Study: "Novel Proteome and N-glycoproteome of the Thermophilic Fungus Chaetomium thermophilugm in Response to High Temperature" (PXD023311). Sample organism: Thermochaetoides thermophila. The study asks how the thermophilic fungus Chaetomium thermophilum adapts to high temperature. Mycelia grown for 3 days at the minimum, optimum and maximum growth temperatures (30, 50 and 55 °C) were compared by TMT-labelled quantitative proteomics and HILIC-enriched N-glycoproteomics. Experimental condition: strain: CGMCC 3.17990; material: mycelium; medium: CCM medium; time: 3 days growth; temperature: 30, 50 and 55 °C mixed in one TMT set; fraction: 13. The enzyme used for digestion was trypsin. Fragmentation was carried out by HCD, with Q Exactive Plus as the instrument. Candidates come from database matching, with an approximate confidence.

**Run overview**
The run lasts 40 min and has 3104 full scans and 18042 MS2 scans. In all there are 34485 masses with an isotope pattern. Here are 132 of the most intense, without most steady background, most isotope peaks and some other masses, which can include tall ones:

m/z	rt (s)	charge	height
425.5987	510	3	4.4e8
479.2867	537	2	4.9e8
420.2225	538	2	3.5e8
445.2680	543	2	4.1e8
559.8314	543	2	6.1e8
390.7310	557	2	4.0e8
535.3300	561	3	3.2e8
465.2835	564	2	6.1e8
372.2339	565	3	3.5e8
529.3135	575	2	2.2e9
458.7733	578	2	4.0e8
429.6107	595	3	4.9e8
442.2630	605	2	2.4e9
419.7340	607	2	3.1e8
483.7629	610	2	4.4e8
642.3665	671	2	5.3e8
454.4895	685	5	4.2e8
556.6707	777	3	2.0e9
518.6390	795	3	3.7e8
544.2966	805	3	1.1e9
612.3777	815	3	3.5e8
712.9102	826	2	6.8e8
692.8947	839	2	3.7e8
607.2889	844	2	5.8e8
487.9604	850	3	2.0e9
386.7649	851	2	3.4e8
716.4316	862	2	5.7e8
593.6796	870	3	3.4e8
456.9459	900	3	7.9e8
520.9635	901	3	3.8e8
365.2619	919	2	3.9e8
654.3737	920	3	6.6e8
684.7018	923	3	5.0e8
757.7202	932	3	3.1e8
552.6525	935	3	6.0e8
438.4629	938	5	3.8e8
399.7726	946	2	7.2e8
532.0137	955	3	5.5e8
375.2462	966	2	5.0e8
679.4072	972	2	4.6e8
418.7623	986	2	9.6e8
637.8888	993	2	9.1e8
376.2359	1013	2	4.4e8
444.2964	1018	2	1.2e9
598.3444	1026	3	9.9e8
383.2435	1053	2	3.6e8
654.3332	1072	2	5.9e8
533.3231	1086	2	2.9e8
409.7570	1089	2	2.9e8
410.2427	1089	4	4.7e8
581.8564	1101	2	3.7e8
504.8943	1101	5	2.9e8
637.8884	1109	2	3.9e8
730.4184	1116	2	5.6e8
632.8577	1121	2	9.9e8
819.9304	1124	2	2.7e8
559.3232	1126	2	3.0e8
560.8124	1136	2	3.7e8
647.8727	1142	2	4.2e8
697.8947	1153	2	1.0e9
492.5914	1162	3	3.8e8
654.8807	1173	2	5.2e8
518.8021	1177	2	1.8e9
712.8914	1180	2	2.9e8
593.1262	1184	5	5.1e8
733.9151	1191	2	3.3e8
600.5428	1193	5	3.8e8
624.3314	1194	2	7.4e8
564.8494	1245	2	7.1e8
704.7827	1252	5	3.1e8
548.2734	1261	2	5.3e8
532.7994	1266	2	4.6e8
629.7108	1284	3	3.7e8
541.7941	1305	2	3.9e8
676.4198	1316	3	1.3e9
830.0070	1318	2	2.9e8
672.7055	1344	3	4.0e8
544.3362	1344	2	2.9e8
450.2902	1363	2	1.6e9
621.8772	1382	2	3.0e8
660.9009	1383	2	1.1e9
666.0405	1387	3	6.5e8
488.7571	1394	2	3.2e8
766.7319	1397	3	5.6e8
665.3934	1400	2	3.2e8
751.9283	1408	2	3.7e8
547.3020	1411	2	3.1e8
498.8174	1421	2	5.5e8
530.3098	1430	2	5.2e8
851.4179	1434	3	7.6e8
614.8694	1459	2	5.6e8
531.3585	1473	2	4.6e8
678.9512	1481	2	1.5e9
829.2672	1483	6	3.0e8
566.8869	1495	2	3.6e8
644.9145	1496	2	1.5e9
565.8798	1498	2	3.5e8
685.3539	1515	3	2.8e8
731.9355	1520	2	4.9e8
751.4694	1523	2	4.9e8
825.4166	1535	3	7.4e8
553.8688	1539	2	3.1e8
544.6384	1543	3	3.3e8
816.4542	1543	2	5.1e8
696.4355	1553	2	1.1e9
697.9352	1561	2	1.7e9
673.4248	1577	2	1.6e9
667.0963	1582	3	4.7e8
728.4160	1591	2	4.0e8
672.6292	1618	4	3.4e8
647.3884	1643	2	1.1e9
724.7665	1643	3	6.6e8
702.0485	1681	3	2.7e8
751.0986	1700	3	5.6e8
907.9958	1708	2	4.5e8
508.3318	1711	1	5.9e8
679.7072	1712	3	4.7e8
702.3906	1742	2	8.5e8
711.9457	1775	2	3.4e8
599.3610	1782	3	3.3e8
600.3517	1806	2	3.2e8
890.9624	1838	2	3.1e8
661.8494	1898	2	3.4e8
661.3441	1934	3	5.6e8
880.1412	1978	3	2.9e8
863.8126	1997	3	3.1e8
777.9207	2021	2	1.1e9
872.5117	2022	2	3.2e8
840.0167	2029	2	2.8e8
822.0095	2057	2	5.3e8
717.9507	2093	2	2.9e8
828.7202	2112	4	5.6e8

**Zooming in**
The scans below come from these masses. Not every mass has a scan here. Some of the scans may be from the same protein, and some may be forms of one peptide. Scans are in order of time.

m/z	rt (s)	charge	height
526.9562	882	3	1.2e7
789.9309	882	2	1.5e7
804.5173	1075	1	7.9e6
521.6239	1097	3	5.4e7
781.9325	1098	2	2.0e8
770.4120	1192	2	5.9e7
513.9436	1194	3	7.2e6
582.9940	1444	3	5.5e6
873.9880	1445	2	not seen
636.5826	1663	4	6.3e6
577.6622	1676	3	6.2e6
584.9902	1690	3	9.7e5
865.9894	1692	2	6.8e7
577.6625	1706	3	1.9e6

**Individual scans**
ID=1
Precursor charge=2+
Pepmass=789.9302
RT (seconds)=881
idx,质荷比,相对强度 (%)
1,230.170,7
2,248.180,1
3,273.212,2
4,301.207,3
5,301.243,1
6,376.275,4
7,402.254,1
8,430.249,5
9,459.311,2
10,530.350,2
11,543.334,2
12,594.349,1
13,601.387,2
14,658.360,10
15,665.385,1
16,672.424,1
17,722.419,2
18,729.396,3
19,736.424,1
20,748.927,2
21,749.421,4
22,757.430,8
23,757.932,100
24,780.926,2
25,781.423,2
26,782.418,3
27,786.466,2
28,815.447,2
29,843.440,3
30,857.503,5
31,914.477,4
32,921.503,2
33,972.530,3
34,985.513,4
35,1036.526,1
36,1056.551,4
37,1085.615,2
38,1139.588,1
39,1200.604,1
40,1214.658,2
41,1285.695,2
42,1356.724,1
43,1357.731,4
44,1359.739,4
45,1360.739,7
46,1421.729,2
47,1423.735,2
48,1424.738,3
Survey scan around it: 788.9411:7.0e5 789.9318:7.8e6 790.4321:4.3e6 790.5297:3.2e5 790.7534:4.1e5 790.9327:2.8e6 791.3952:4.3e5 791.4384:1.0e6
Hits:
* (tmt)-AELDANAAAM(ox)K(tmt) (0.99)
What each peak is: 230.17 [tag ion] | 273.21 [a1+] | 301.21 [b1+] | 376.28 [y1+] | 402.25 [a2+] | 430.25 [b2+] | 459.31 [y2-CH4SO+] | 530.35 [y3-CH4SO+] | 543.33 [b3+] | 594.35 [y3+] | 601.39 [y4-CH4SO+] | 658.36 [b4+] | 665.39 [y4+] | 672.42 [y5-CH4SO+] | 729.40 [b5+] | 736.42 [y5+] | 757.93 [parent-CH4SO++] | 780.93 [parent-H2O++] | 781.42 [parent-NH3++] | 786.47 [y6-CH4SO+] | 815.45 [a6+] | 843.44 [b6+] | 857.50 [y7-CH4SO+] | 914.48 [b7+] | 921.50 [y7+] | 972.53 [y8-CH4SO+] | 985.51 [b8+] | 1036.53 [y8+] | 1056.55 [b9+] | 1085.62 [y9-CH4SO+] | 1139.59 [b10-CH4SO+] | 1214.66 [y10-CH4SO+]

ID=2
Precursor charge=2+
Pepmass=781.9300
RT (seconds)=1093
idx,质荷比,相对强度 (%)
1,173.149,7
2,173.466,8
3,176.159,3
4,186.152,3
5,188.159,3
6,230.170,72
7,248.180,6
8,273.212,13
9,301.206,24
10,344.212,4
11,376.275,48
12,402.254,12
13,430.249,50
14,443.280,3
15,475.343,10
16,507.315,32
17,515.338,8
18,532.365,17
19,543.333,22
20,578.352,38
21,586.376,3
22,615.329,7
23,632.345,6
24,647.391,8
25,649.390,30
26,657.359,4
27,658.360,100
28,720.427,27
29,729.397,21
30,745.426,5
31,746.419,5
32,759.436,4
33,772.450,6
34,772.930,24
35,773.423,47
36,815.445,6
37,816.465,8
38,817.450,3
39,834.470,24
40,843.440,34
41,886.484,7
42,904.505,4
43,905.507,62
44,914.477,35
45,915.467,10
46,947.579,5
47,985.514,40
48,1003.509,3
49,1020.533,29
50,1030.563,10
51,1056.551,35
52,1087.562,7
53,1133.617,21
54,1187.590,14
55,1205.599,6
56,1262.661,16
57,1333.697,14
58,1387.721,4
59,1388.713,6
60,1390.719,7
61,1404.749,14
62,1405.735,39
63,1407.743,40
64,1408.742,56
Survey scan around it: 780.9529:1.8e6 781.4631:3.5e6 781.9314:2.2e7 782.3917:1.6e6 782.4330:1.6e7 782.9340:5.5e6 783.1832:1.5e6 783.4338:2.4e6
Against scan 1, this peptide measures about 16.00 Da lighter. Shared peaks include scan 1's b3+, b4+, b5+, b6+, b7+, b8+, b9+ and y1+. Shifted by that mass: that scan's y3+ to 578.35, y4+ to 649.39, y5+ to 720.43, y7+ to 905.51, y8+ to 1020.53.
Hits:
* (tmt)-AELDANAAAMK(tmt) (0.99)
What each peak is: 230.17 [tag ion] | 273.21 [a1+] | 301.21 [b1+] | 376.28 [y1+] | 402.25 [a2+] | 430.25 [b2+] | 507.32 [y2+] | 515.34 [a3+] | 543.33 [b3+] | 578.35 [y3+] | 649.39 [y4+] | 658.36 [b4+] | 720.43 [y5+] | 729.40 [b5+] | 772.93 [parent-H2O++] | 773.42 [parent-NH3++] | 815.45 [a6+] | 817.45 [y6-NH3+] | 834.47 [y6+] | 843.44 [b6+] | 886.48 [a7+] | 905.51 [y7+] | 914.48 [b7+] | 985.51 [b8+] | 1003.51 [y8-NH3+] | 1020.53 [y8+] | 1056.55 [b9+] | 1133.62 [y9+] | 1187.59 [b10+] | 1262.66 [y10+]

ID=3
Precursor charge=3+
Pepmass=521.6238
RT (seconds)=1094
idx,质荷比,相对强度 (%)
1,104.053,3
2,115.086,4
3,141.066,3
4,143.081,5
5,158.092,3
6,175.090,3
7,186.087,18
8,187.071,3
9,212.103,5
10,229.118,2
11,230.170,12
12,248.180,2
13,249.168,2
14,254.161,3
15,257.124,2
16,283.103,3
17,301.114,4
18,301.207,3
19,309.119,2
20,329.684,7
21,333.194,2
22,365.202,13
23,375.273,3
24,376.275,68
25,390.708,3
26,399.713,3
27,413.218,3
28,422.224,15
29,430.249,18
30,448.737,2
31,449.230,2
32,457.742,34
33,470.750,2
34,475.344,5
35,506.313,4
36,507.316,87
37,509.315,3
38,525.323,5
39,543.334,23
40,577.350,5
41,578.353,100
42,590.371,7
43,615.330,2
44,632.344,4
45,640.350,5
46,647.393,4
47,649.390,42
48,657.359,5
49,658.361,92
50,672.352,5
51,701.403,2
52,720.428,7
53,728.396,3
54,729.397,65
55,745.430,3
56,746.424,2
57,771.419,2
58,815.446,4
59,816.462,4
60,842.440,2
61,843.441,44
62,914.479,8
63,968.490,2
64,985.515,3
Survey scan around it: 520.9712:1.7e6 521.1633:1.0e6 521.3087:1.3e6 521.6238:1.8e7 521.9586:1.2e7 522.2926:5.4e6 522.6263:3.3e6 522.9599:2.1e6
Same neutral mass as scan 2, in a different charge state and at about the same time. Shared peaks include scan 2's b6+, b7+, b8+, y1+, y2+, y3+, y4+ and y5+.
Hits:
* (tmt)-AELDANAAAMK(tmt) (0.99)
What each peak is: 104.05 [immonium M] | 115.09 [int AA-CO] | 143.08 [int AA] | 158.09 [int AN-CO] | 186.09 [int AN] | 187.07 [int DA] | 229.12 [int LD] | 230.17 [tag ion] | 254.16 [y2++] | 257.12 [int ANA] | 301.11 [int DAN] | 301.21 [b1+] | 376.28 [y1+] | 430.25 [b2+] | 507.32 [y2+] | 525.32 [b3-H2O+] | 543.33 [b3+] | 578.35 [y3+] | 640.35 [b4-H2O+] | 649.39 [y4+] | 658.36 [b4+] | 701.40 [a5+] | 720.43 [y5+] | 729.40 [b5+] | 815.45 [a6+] | 843.44 [b6+] | 914.48 [b7+] | 968.49 [b8-NH3+] | 985.52 [b8+]

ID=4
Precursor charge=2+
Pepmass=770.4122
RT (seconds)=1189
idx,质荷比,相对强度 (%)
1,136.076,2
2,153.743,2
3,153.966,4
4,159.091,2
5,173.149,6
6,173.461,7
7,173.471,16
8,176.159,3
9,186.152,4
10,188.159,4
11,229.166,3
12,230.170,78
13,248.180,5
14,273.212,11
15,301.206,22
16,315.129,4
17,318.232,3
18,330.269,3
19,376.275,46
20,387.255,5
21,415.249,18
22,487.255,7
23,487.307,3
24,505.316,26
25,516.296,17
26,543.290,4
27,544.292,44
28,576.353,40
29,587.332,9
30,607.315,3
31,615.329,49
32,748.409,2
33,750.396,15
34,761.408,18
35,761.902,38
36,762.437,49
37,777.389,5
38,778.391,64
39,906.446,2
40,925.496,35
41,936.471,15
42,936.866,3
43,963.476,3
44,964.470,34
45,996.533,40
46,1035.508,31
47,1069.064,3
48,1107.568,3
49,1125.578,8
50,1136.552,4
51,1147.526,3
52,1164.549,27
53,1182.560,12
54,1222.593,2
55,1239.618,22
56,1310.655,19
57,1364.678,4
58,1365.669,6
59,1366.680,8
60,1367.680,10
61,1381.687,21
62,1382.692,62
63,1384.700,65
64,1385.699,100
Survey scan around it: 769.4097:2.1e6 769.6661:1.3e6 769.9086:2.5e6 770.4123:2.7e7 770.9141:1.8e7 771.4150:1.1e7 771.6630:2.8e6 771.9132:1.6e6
Hits:
* (tmt)-ANEAYWAEK(tmt) (0.99)
What each peak is: 136.08 [immonium Y] | 159.09 [immonium W] | 230.17 [tag ion] | 273.21 [a1+] | 301.21 [b1+] | 315.13 [int NEA] | 376.28 [y1+] | 387.26 [a2+] | 415.25 [b2+] | 487.31 [y2-H2O+] | 505.32 [y2+] | 516.30 [a3+] | 544.29 [b3+] | 576.35 [y3+] | 587.33 [a4+] | 615.33 [b4+] | 750.40 [a5+] | 761.41 [parent-H2O++] | 761.90 [parent-NH3++] | 762.44 [y4+] | 778.39 [b5+] | 925.50 [y5+] | 936.47 [a6+] | 964.47 [b6+] | 996.53 [y6+] | 1035.51 [b7+] | 1107.57 [y7-H2O+] | 1125.58 [y7+] | 1136.55 [a8+] | 1147.53 [b8-NH3+] | 1164.55 [b8+] | 1222.59 [y8-NH3+] | 1239.62 [y8+]

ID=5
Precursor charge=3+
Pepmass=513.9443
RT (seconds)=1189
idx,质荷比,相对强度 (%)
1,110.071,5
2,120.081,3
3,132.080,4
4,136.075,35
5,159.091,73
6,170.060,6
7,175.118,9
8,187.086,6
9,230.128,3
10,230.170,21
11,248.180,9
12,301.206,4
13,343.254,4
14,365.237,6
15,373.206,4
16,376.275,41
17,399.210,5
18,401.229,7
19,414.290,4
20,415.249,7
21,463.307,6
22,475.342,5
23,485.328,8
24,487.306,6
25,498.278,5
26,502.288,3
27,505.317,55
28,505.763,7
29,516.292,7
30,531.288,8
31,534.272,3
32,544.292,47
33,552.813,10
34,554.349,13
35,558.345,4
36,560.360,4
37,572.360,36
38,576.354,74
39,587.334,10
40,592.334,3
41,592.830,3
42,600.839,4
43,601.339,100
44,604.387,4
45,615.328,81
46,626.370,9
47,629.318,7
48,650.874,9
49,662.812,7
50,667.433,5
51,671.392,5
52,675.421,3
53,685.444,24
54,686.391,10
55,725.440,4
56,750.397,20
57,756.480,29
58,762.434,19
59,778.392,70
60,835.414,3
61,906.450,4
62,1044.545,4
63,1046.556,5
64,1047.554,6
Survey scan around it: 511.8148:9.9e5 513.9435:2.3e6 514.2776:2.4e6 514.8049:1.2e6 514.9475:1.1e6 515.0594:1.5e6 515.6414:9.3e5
Same neutral mass as scan 4, at another charge and at about the same time. Recurring here: scan 4's b2+, b3+, b4+, b5+, y1+, y2+, y3+ and y4+.
Hits:
* (tmt)-ANEAYWAEK(tmt) (0.99)
What each peak is: 136.08 [immonium Y] | 159.09 [immonium W] | 230.17 [tag ion] | 301.21 [b1+] | 373.21 [y4-NH3++] | 376.28 [y1+] | 415.25 [b2+] | 487.31 [y2-H2O+] | 505.32 [y2+] | 516.29 [a3+] | 544.29 [b3+] | 558.35 [y3-H2O+] | 576.35 [y3+] | 587.33 [a4+] | 615.33 [b4+] | 750.40 [a5+] | 762.43 [y4+] | 778.39 [b5+]

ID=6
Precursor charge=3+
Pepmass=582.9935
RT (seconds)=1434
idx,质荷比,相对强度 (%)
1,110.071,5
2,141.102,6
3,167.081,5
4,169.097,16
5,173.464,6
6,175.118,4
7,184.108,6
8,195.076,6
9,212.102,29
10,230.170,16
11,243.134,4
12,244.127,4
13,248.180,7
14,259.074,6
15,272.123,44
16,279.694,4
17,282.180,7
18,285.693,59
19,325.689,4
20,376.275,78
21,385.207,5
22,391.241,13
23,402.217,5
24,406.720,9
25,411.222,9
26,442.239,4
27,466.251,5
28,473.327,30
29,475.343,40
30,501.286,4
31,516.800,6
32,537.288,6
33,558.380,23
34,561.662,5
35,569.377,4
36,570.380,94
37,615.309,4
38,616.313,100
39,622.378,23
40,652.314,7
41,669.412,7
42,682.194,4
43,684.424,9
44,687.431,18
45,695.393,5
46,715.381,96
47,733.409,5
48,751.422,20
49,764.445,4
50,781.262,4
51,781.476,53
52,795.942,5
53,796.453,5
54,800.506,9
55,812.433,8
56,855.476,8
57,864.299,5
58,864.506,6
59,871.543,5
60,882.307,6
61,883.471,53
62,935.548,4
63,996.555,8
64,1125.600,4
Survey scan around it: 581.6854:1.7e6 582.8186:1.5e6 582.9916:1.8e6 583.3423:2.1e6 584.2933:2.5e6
Hits:
* (tmt)-GDVDVPALEM(ox)VK(tmt) (0.99)
What each peak is: 141.10 [int PA-CO] | 169.10 [int PA] | 230.17 [tag ion] | 243.13 [int LE] | 282.18 [int PAL] | 376.28 [y1+] | 402.22 [b2+] | 411.22 [int VDVP] | 475.34 [y2+] | 501.29 [b3+] | 516.80 [y7++] | 558.38 [y3-CH4SO+] | 561.66 [parent-CH4SO+++] | 616.31 [b4+] | 622.38 [y3+] | 715.38 [b5+] | 733.41 [y4-H2O+] | 751.42 [y4+] | 800.51 [y5-CH4SO+] | 812.43 [b6+] | 855.48 [a7+] | 864.51 [y5+] | 871.54 [y6-CH4SO+] | 883.47 [b7+] | 935.55 [y6+] | 996.56 [b8+] | 1125.60 [b9+]

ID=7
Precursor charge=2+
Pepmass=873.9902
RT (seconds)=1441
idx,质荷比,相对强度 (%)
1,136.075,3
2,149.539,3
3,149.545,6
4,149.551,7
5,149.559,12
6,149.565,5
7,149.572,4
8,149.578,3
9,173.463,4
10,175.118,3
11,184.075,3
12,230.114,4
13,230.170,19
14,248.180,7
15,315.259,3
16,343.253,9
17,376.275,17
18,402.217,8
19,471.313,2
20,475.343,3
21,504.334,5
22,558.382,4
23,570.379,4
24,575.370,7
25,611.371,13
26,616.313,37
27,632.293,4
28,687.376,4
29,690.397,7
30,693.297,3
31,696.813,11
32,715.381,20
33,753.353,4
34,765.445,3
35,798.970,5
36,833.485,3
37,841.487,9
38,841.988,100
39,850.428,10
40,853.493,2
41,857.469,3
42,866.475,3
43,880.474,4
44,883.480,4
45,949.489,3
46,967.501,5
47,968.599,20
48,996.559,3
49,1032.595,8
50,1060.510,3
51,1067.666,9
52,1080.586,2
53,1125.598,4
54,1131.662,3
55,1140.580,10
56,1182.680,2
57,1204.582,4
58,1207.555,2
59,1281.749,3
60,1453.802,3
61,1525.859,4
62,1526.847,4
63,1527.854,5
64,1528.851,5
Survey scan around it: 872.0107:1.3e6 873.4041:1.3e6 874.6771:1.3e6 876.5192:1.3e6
Same neutral mass as scan 6, at another charge and at about the same time. Shared peaks include scan 6's b2+, b4+, b5+, b8+, b9+, y1+ and y2+.
Hits:
* (tmt)-GDVDVPALEM(ox)VK(tmt) (0.99)
What each peak is: 230.17 [tag ion] | 376.28 [y1+] | 402.22 [b2+] | 475.34 [y2+] | 558.38 [y3-CH4SO+] | 616.31 [b4+] | 715.38 [b5+] | 841.99 [parent-CH4SO++] | 968.60 [y7-CH4SO+] | 996.56 [b8+] | 1032.60 [y7+] | 1067.67 [y8-CH4SO+] | 1125.60 [b9+] | 1131.66 [y8+]

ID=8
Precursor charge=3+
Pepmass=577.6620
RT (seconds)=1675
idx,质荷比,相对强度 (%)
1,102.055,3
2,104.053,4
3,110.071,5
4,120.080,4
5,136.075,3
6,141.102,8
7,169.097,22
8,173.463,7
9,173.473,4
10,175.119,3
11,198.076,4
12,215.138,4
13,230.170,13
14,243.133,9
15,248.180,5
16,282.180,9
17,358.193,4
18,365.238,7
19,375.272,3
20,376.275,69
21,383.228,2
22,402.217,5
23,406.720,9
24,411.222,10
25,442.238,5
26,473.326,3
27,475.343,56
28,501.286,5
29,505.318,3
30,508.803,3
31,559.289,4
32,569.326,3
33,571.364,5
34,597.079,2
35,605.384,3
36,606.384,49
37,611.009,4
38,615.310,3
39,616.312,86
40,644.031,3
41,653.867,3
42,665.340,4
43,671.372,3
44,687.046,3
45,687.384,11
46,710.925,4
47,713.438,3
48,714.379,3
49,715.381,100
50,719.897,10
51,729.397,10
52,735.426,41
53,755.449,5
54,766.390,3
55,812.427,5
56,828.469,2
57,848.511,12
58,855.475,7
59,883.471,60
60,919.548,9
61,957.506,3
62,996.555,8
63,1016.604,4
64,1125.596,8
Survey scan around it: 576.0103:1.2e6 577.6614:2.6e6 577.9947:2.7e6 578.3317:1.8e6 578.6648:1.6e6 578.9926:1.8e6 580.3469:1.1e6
Against scan 6, this peptide measures about 15.99 Da lighter. Shared peaks include that scan's b4+, b5+, b6+, b7+, b8+, b9+, y1+ and y2+. Shifted by that mass, divided by the ion's charge: scan 6's y3+ to 606.38, y4+ to 735.43, y5+ to 848.51, y6+ to 919.55, y7++ to 508.80.
Hits:
* (tmt)-GDVDVPALEMVK(tmt) (0.99)
What each peak is: 102.06 [immonium E] | 104.05 [immonium M] | 141.10 [int PA-CO] | 169.10 [int PA] | 215.14 [int LE-CO] | 230.17 [tag ion] | 243.13 [int LE] | 282.18 [int PAL] | 376.28 [y1+] | 402.22 [b2+] | 411.22 [int VDVP] | 475.34 [y2+] | 501.29 [b3+] | 508.80 [y7++] | 606.38 [y3+] | 616.31 [b4+] | 687.38 [a5+] | 714.38 [y11-NH3++] | 715.38 [b5+] | 735.43 [y4+] | 812.43 [b6+] | 848.51 [y5+] | 855.48 [a7+] | 883.47 [b7+] | 919.55 [y6+] | 996.56 [b8+] | 1016.60 [y7+] | 1125.60 [b9+]

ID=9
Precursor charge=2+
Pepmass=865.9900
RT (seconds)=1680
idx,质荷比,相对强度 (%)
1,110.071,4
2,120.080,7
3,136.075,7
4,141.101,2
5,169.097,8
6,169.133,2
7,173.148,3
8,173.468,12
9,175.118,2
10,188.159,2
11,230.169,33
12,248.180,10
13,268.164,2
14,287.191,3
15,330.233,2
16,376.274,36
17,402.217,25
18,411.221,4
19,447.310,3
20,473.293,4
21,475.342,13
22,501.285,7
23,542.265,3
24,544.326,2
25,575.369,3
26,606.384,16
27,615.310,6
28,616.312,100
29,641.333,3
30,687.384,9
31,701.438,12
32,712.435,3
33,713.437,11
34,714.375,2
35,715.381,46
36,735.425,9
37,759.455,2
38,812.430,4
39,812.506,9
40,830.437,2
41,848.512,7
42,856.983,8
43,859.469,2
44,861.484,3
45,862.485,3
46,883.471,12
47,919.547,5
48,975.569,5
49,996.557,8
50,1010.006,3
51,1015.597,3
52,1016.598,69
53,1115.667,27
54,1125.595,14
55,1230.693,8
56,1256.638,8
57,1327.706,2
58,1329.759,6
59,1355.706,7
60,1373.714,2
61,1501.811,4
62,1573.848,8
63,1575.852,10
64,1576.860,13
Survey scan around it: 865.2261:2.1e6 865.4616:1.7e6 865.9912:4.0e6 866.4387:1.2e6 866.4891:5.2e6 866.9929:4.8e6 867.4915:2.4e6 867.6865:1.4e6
The same neutral mass as scan 8, in a different charge state and at about the same time. The peaks in common include that scan's b9+, y1+, y2+, y3+, y4+, y5+, y6+ and y7+.
Hits:
* (tmt)-GDVDVPALEMVK(tmt) (0.99)
What each peak is: 141.10 [int PA-CO] | 169.10 [int PA] | 230.17 [tag ion] | 268.16 [int VPA] | 287.19 [b1+] | 376.27 [y1+] | 402.22 [b2+] | 411.22 [int VDVP] | 473.29 [a3+] | 475.34 [y2+] | 501.29 [b3+] | 542.27 [int PALEM] | 606.38 [y3+] | 616.31 [b4+] | 641.33 [int PALEMV] | 687.38 [a5+] | 715.38 [b5+] | 735.43 [y4+] | 812.43 [b6+] | 848.51 [y5+] | 856.98 [parent-H2O++] | 883.47 [b7+] | 919.55 [y6+] | 996.56 [b8+] | 1016.60 [y7+] | 1115.67 [y8+] | 1125.60 [b9+] | 1230.69 [y9+] | 1256.64 [b10+] | 1327.71 [a11+] | 1329.76 [y10+] | 1355.71 [b11+]

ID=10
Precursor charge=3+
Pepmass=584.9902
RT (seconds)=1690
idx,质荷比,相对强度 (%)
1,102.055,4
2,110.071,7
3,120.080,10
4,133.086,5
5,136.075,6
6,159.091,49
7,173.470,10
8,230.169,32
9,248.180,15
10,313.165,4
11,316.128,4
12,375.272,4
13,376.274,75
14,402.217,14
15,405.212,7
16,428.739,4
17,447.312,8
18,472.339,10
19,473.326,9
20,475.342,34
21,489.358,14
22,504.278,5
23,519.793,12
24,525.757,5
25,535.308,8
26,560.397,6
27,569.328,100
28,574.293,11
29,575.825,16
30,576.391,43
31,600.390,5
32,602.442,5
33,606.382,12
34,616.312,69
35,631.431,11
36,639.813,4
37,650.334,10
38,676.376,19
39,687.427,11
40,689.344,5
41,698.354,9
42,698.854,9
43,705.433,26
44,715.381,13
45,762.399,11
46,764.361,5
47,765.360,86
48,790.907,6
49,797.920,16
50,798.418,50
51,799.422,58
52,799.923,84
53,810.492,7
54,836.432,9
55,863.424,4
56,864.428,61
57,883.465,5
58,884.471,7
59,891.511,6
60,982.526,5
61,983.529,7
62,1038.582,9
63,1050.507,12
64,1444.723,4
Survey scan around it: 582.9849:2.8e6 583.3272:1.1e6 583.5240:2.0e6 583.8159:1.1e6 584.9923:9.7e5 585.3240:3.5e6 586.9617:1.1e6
Compared with scan 9, the neutral mass is about 21.98 Da heavier. Shared peaks include scan 9's b2+, b4+, b5+, b7+, y1+, y2+ and y3+. Moved by the same mass: scan 9's y7+ to 1038.58.
Hits:
* (tmt)-GDVDVPALEMVK(tmt), carrying a sodium ion in place of a proton (+21.982 Da) at an undetermined site (0.90)
What each peak is: 230.17 [tag ion] | 376.27 [y1+] | 402.22 [b2+] | 475.34 [y2+] | 519.79 [y7++] | 569.33 [y8++] | 606.38 [y3+] | 616.31 [b4+] | 676.38 [y10++] | 715.38 [b5+] | 883.47 [b7+] | 1038.58 [y7+]

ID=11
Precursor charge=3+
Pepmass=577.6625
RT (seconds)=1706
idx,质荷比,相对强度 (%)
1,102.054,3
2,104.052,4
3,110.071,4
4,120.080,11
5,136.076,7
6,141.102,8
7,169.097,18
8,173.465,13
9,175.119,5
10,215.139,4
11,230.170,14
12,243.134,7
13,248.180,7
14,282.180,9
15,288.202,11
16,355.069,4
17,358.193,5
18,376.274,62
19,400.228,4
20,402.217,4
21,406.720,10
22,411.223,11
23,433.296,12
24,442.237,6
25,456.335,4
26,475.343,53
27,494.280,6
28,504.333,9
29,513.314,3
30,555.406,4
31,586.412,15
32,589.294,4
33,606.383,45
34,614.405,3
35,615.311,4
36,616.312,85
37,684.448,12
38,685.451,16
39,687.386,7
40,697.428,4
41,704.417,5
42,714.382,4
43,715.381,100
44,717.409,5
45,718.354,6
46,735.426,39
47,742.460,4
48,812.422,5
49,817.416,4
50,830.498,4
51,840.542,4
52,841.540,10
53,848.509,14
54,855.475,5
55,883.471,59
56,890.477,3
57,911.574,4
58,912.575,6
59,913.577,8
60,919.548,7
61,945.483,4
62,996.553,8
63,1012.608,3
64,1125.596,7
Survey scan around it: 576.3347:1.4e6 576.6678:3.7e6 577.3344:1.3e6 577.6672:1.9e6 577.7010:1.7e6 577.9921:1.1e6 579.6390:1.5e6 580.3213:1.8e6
The same neutral mass as scan 9, in a different charge state and at about the same time. The peaks in common include that scan's b8+, b9+, y1+, y2+, y3+, y4+, y5+ and y6+.
Hits:
* (tmt)-GDVDVPALEMVK(tmt) (0.99)
What each peak is: 102.05 [immonium E] | 104.05 [immonium M] | 141.10 [int PA-CO] | 169.10 [int PA] | 215.14 [int LE-CO] | 230.17 [tag ion] | 243.13 [int LE] | 282.18 [int PAL] | 376.27 [y1+] | 402.22 [b2+] | 411.22 [int VDVP] | 475.34 [y2+] | 606.38 [y3+] | 616.31 [b4+] | 687.39 [a5+] | 714.38 [y11-NH3++] | 715.38 [b5+] | 717.41 [y4-H2O+] | 735.43 [y4+] | 830.50 [y5-H2O+] | 848.51 [y5+] | 855.48 [a7+] | 883.47 [b7+] | 919.55 [y6+] | 996.55 [b8+] | 1125.60 [b9+]
Further peaks fit a co-eluting peptide: (tmt)-ILVEVGAVQEGDLR, charge 3, m/z 576.33; its peaks: 175.12 [y1+] | 288.20 [y2+] | 456.34 [b2+] | 555.41 [b3+] | 589.29 [y5+] | 684.45 [b4+] | 840.54 [b6+] | 911.57 [b7+]

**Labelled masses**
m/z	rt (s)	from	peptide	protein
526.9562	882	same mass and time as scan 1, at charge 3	(tmt)-AELDANAAAM(ox)K(tmt)	5-methyltetrahydropteroyltriglutamate--homocysteine S-methyltransferase (G0S4R4)
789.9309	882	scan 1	(tmt)-AELDANAAAM(ox)K(tmt)	5-methyltetrahydropteroyltriglutamate--homocysteine S-methyltransferase (G0S4R4)
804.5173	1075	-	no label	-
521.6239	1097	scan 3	(tmt)-AELDANAAAMK(tmt)	5-methyltetrahydropteroyltriglutamate--homocysteine S-methyltransferase (G0S4R4)
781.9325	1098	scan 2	(tmt)-AELDANAAAMK(tmt)	5-methyltetrahydropteroyltriglutamate--homocysteine S-methyltransferase (G0S4R4)
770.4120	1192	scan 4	(tmt)-ANEAYWAEK(tmt)	5-methyltetrahydropteroyltriglutamate--homocysteine S-methyltransferase (G0S4R4)
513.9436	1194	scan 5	(tmt)-ANEAYWAEK(tmt)	5-methyltetrahydropteroyltriglutamate--homocysteine S-methyltransferase (G0S4R4)
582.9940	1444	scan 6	(tmt)-GDVDVPALEM(ox)VK(tmt)	5-methyltetrahydropteroyltriglutamate--homocysteine S-methyltransferase (G0S4R4)
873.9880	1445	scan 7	(tmt)-GDVDVPALEM(ox)VK(tmt)	5-methyltetrahydropteroyltriglutamate--homocysteine S-methyltransferase (G0S4R4)
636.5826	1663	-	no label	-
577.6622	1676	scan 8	(tmt)-GDVDVPALEMVK(tmt)	5-methyltetrahydropteroyltriglutamate--homocysteine S-methyltransferase (G0S4R4)
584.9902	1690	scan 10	(tmt)-GDVDVPALEMVK(tmt) with a sodium ion in place of a proton (+21.982 Da) (unlocalised)	5-methyltetrahydropteroyltriglutamate--homocysteine S-methyltransferase (G0S4R4)
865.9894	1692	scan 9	(tmt)-GDVDVPALEMVK(tmt)	5-methyltetrahydropteroyltriglutamate--homocysteine S-methyltransferase (G0S4R4)
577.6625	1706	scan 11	(tmt)-GDVDVPALEMVK(tmt)	5-methyltetrahydropteroyltriglutamate--homocysteine S-methyltransferase (G0S4R4)

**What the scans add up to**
- Scans 1, 2, 3, 4, 5, 6, 7, 8, 9, 10 and 11: 3 peptides of 5-methyltetrahydropteroyltriglutamate--homocysteine S-methyltransferase (CTHT_0023250, G0S4R4, Chaetomium thermophilum). These scans cover residues 21-29, 104-115 and 379-389 of its 769 residues.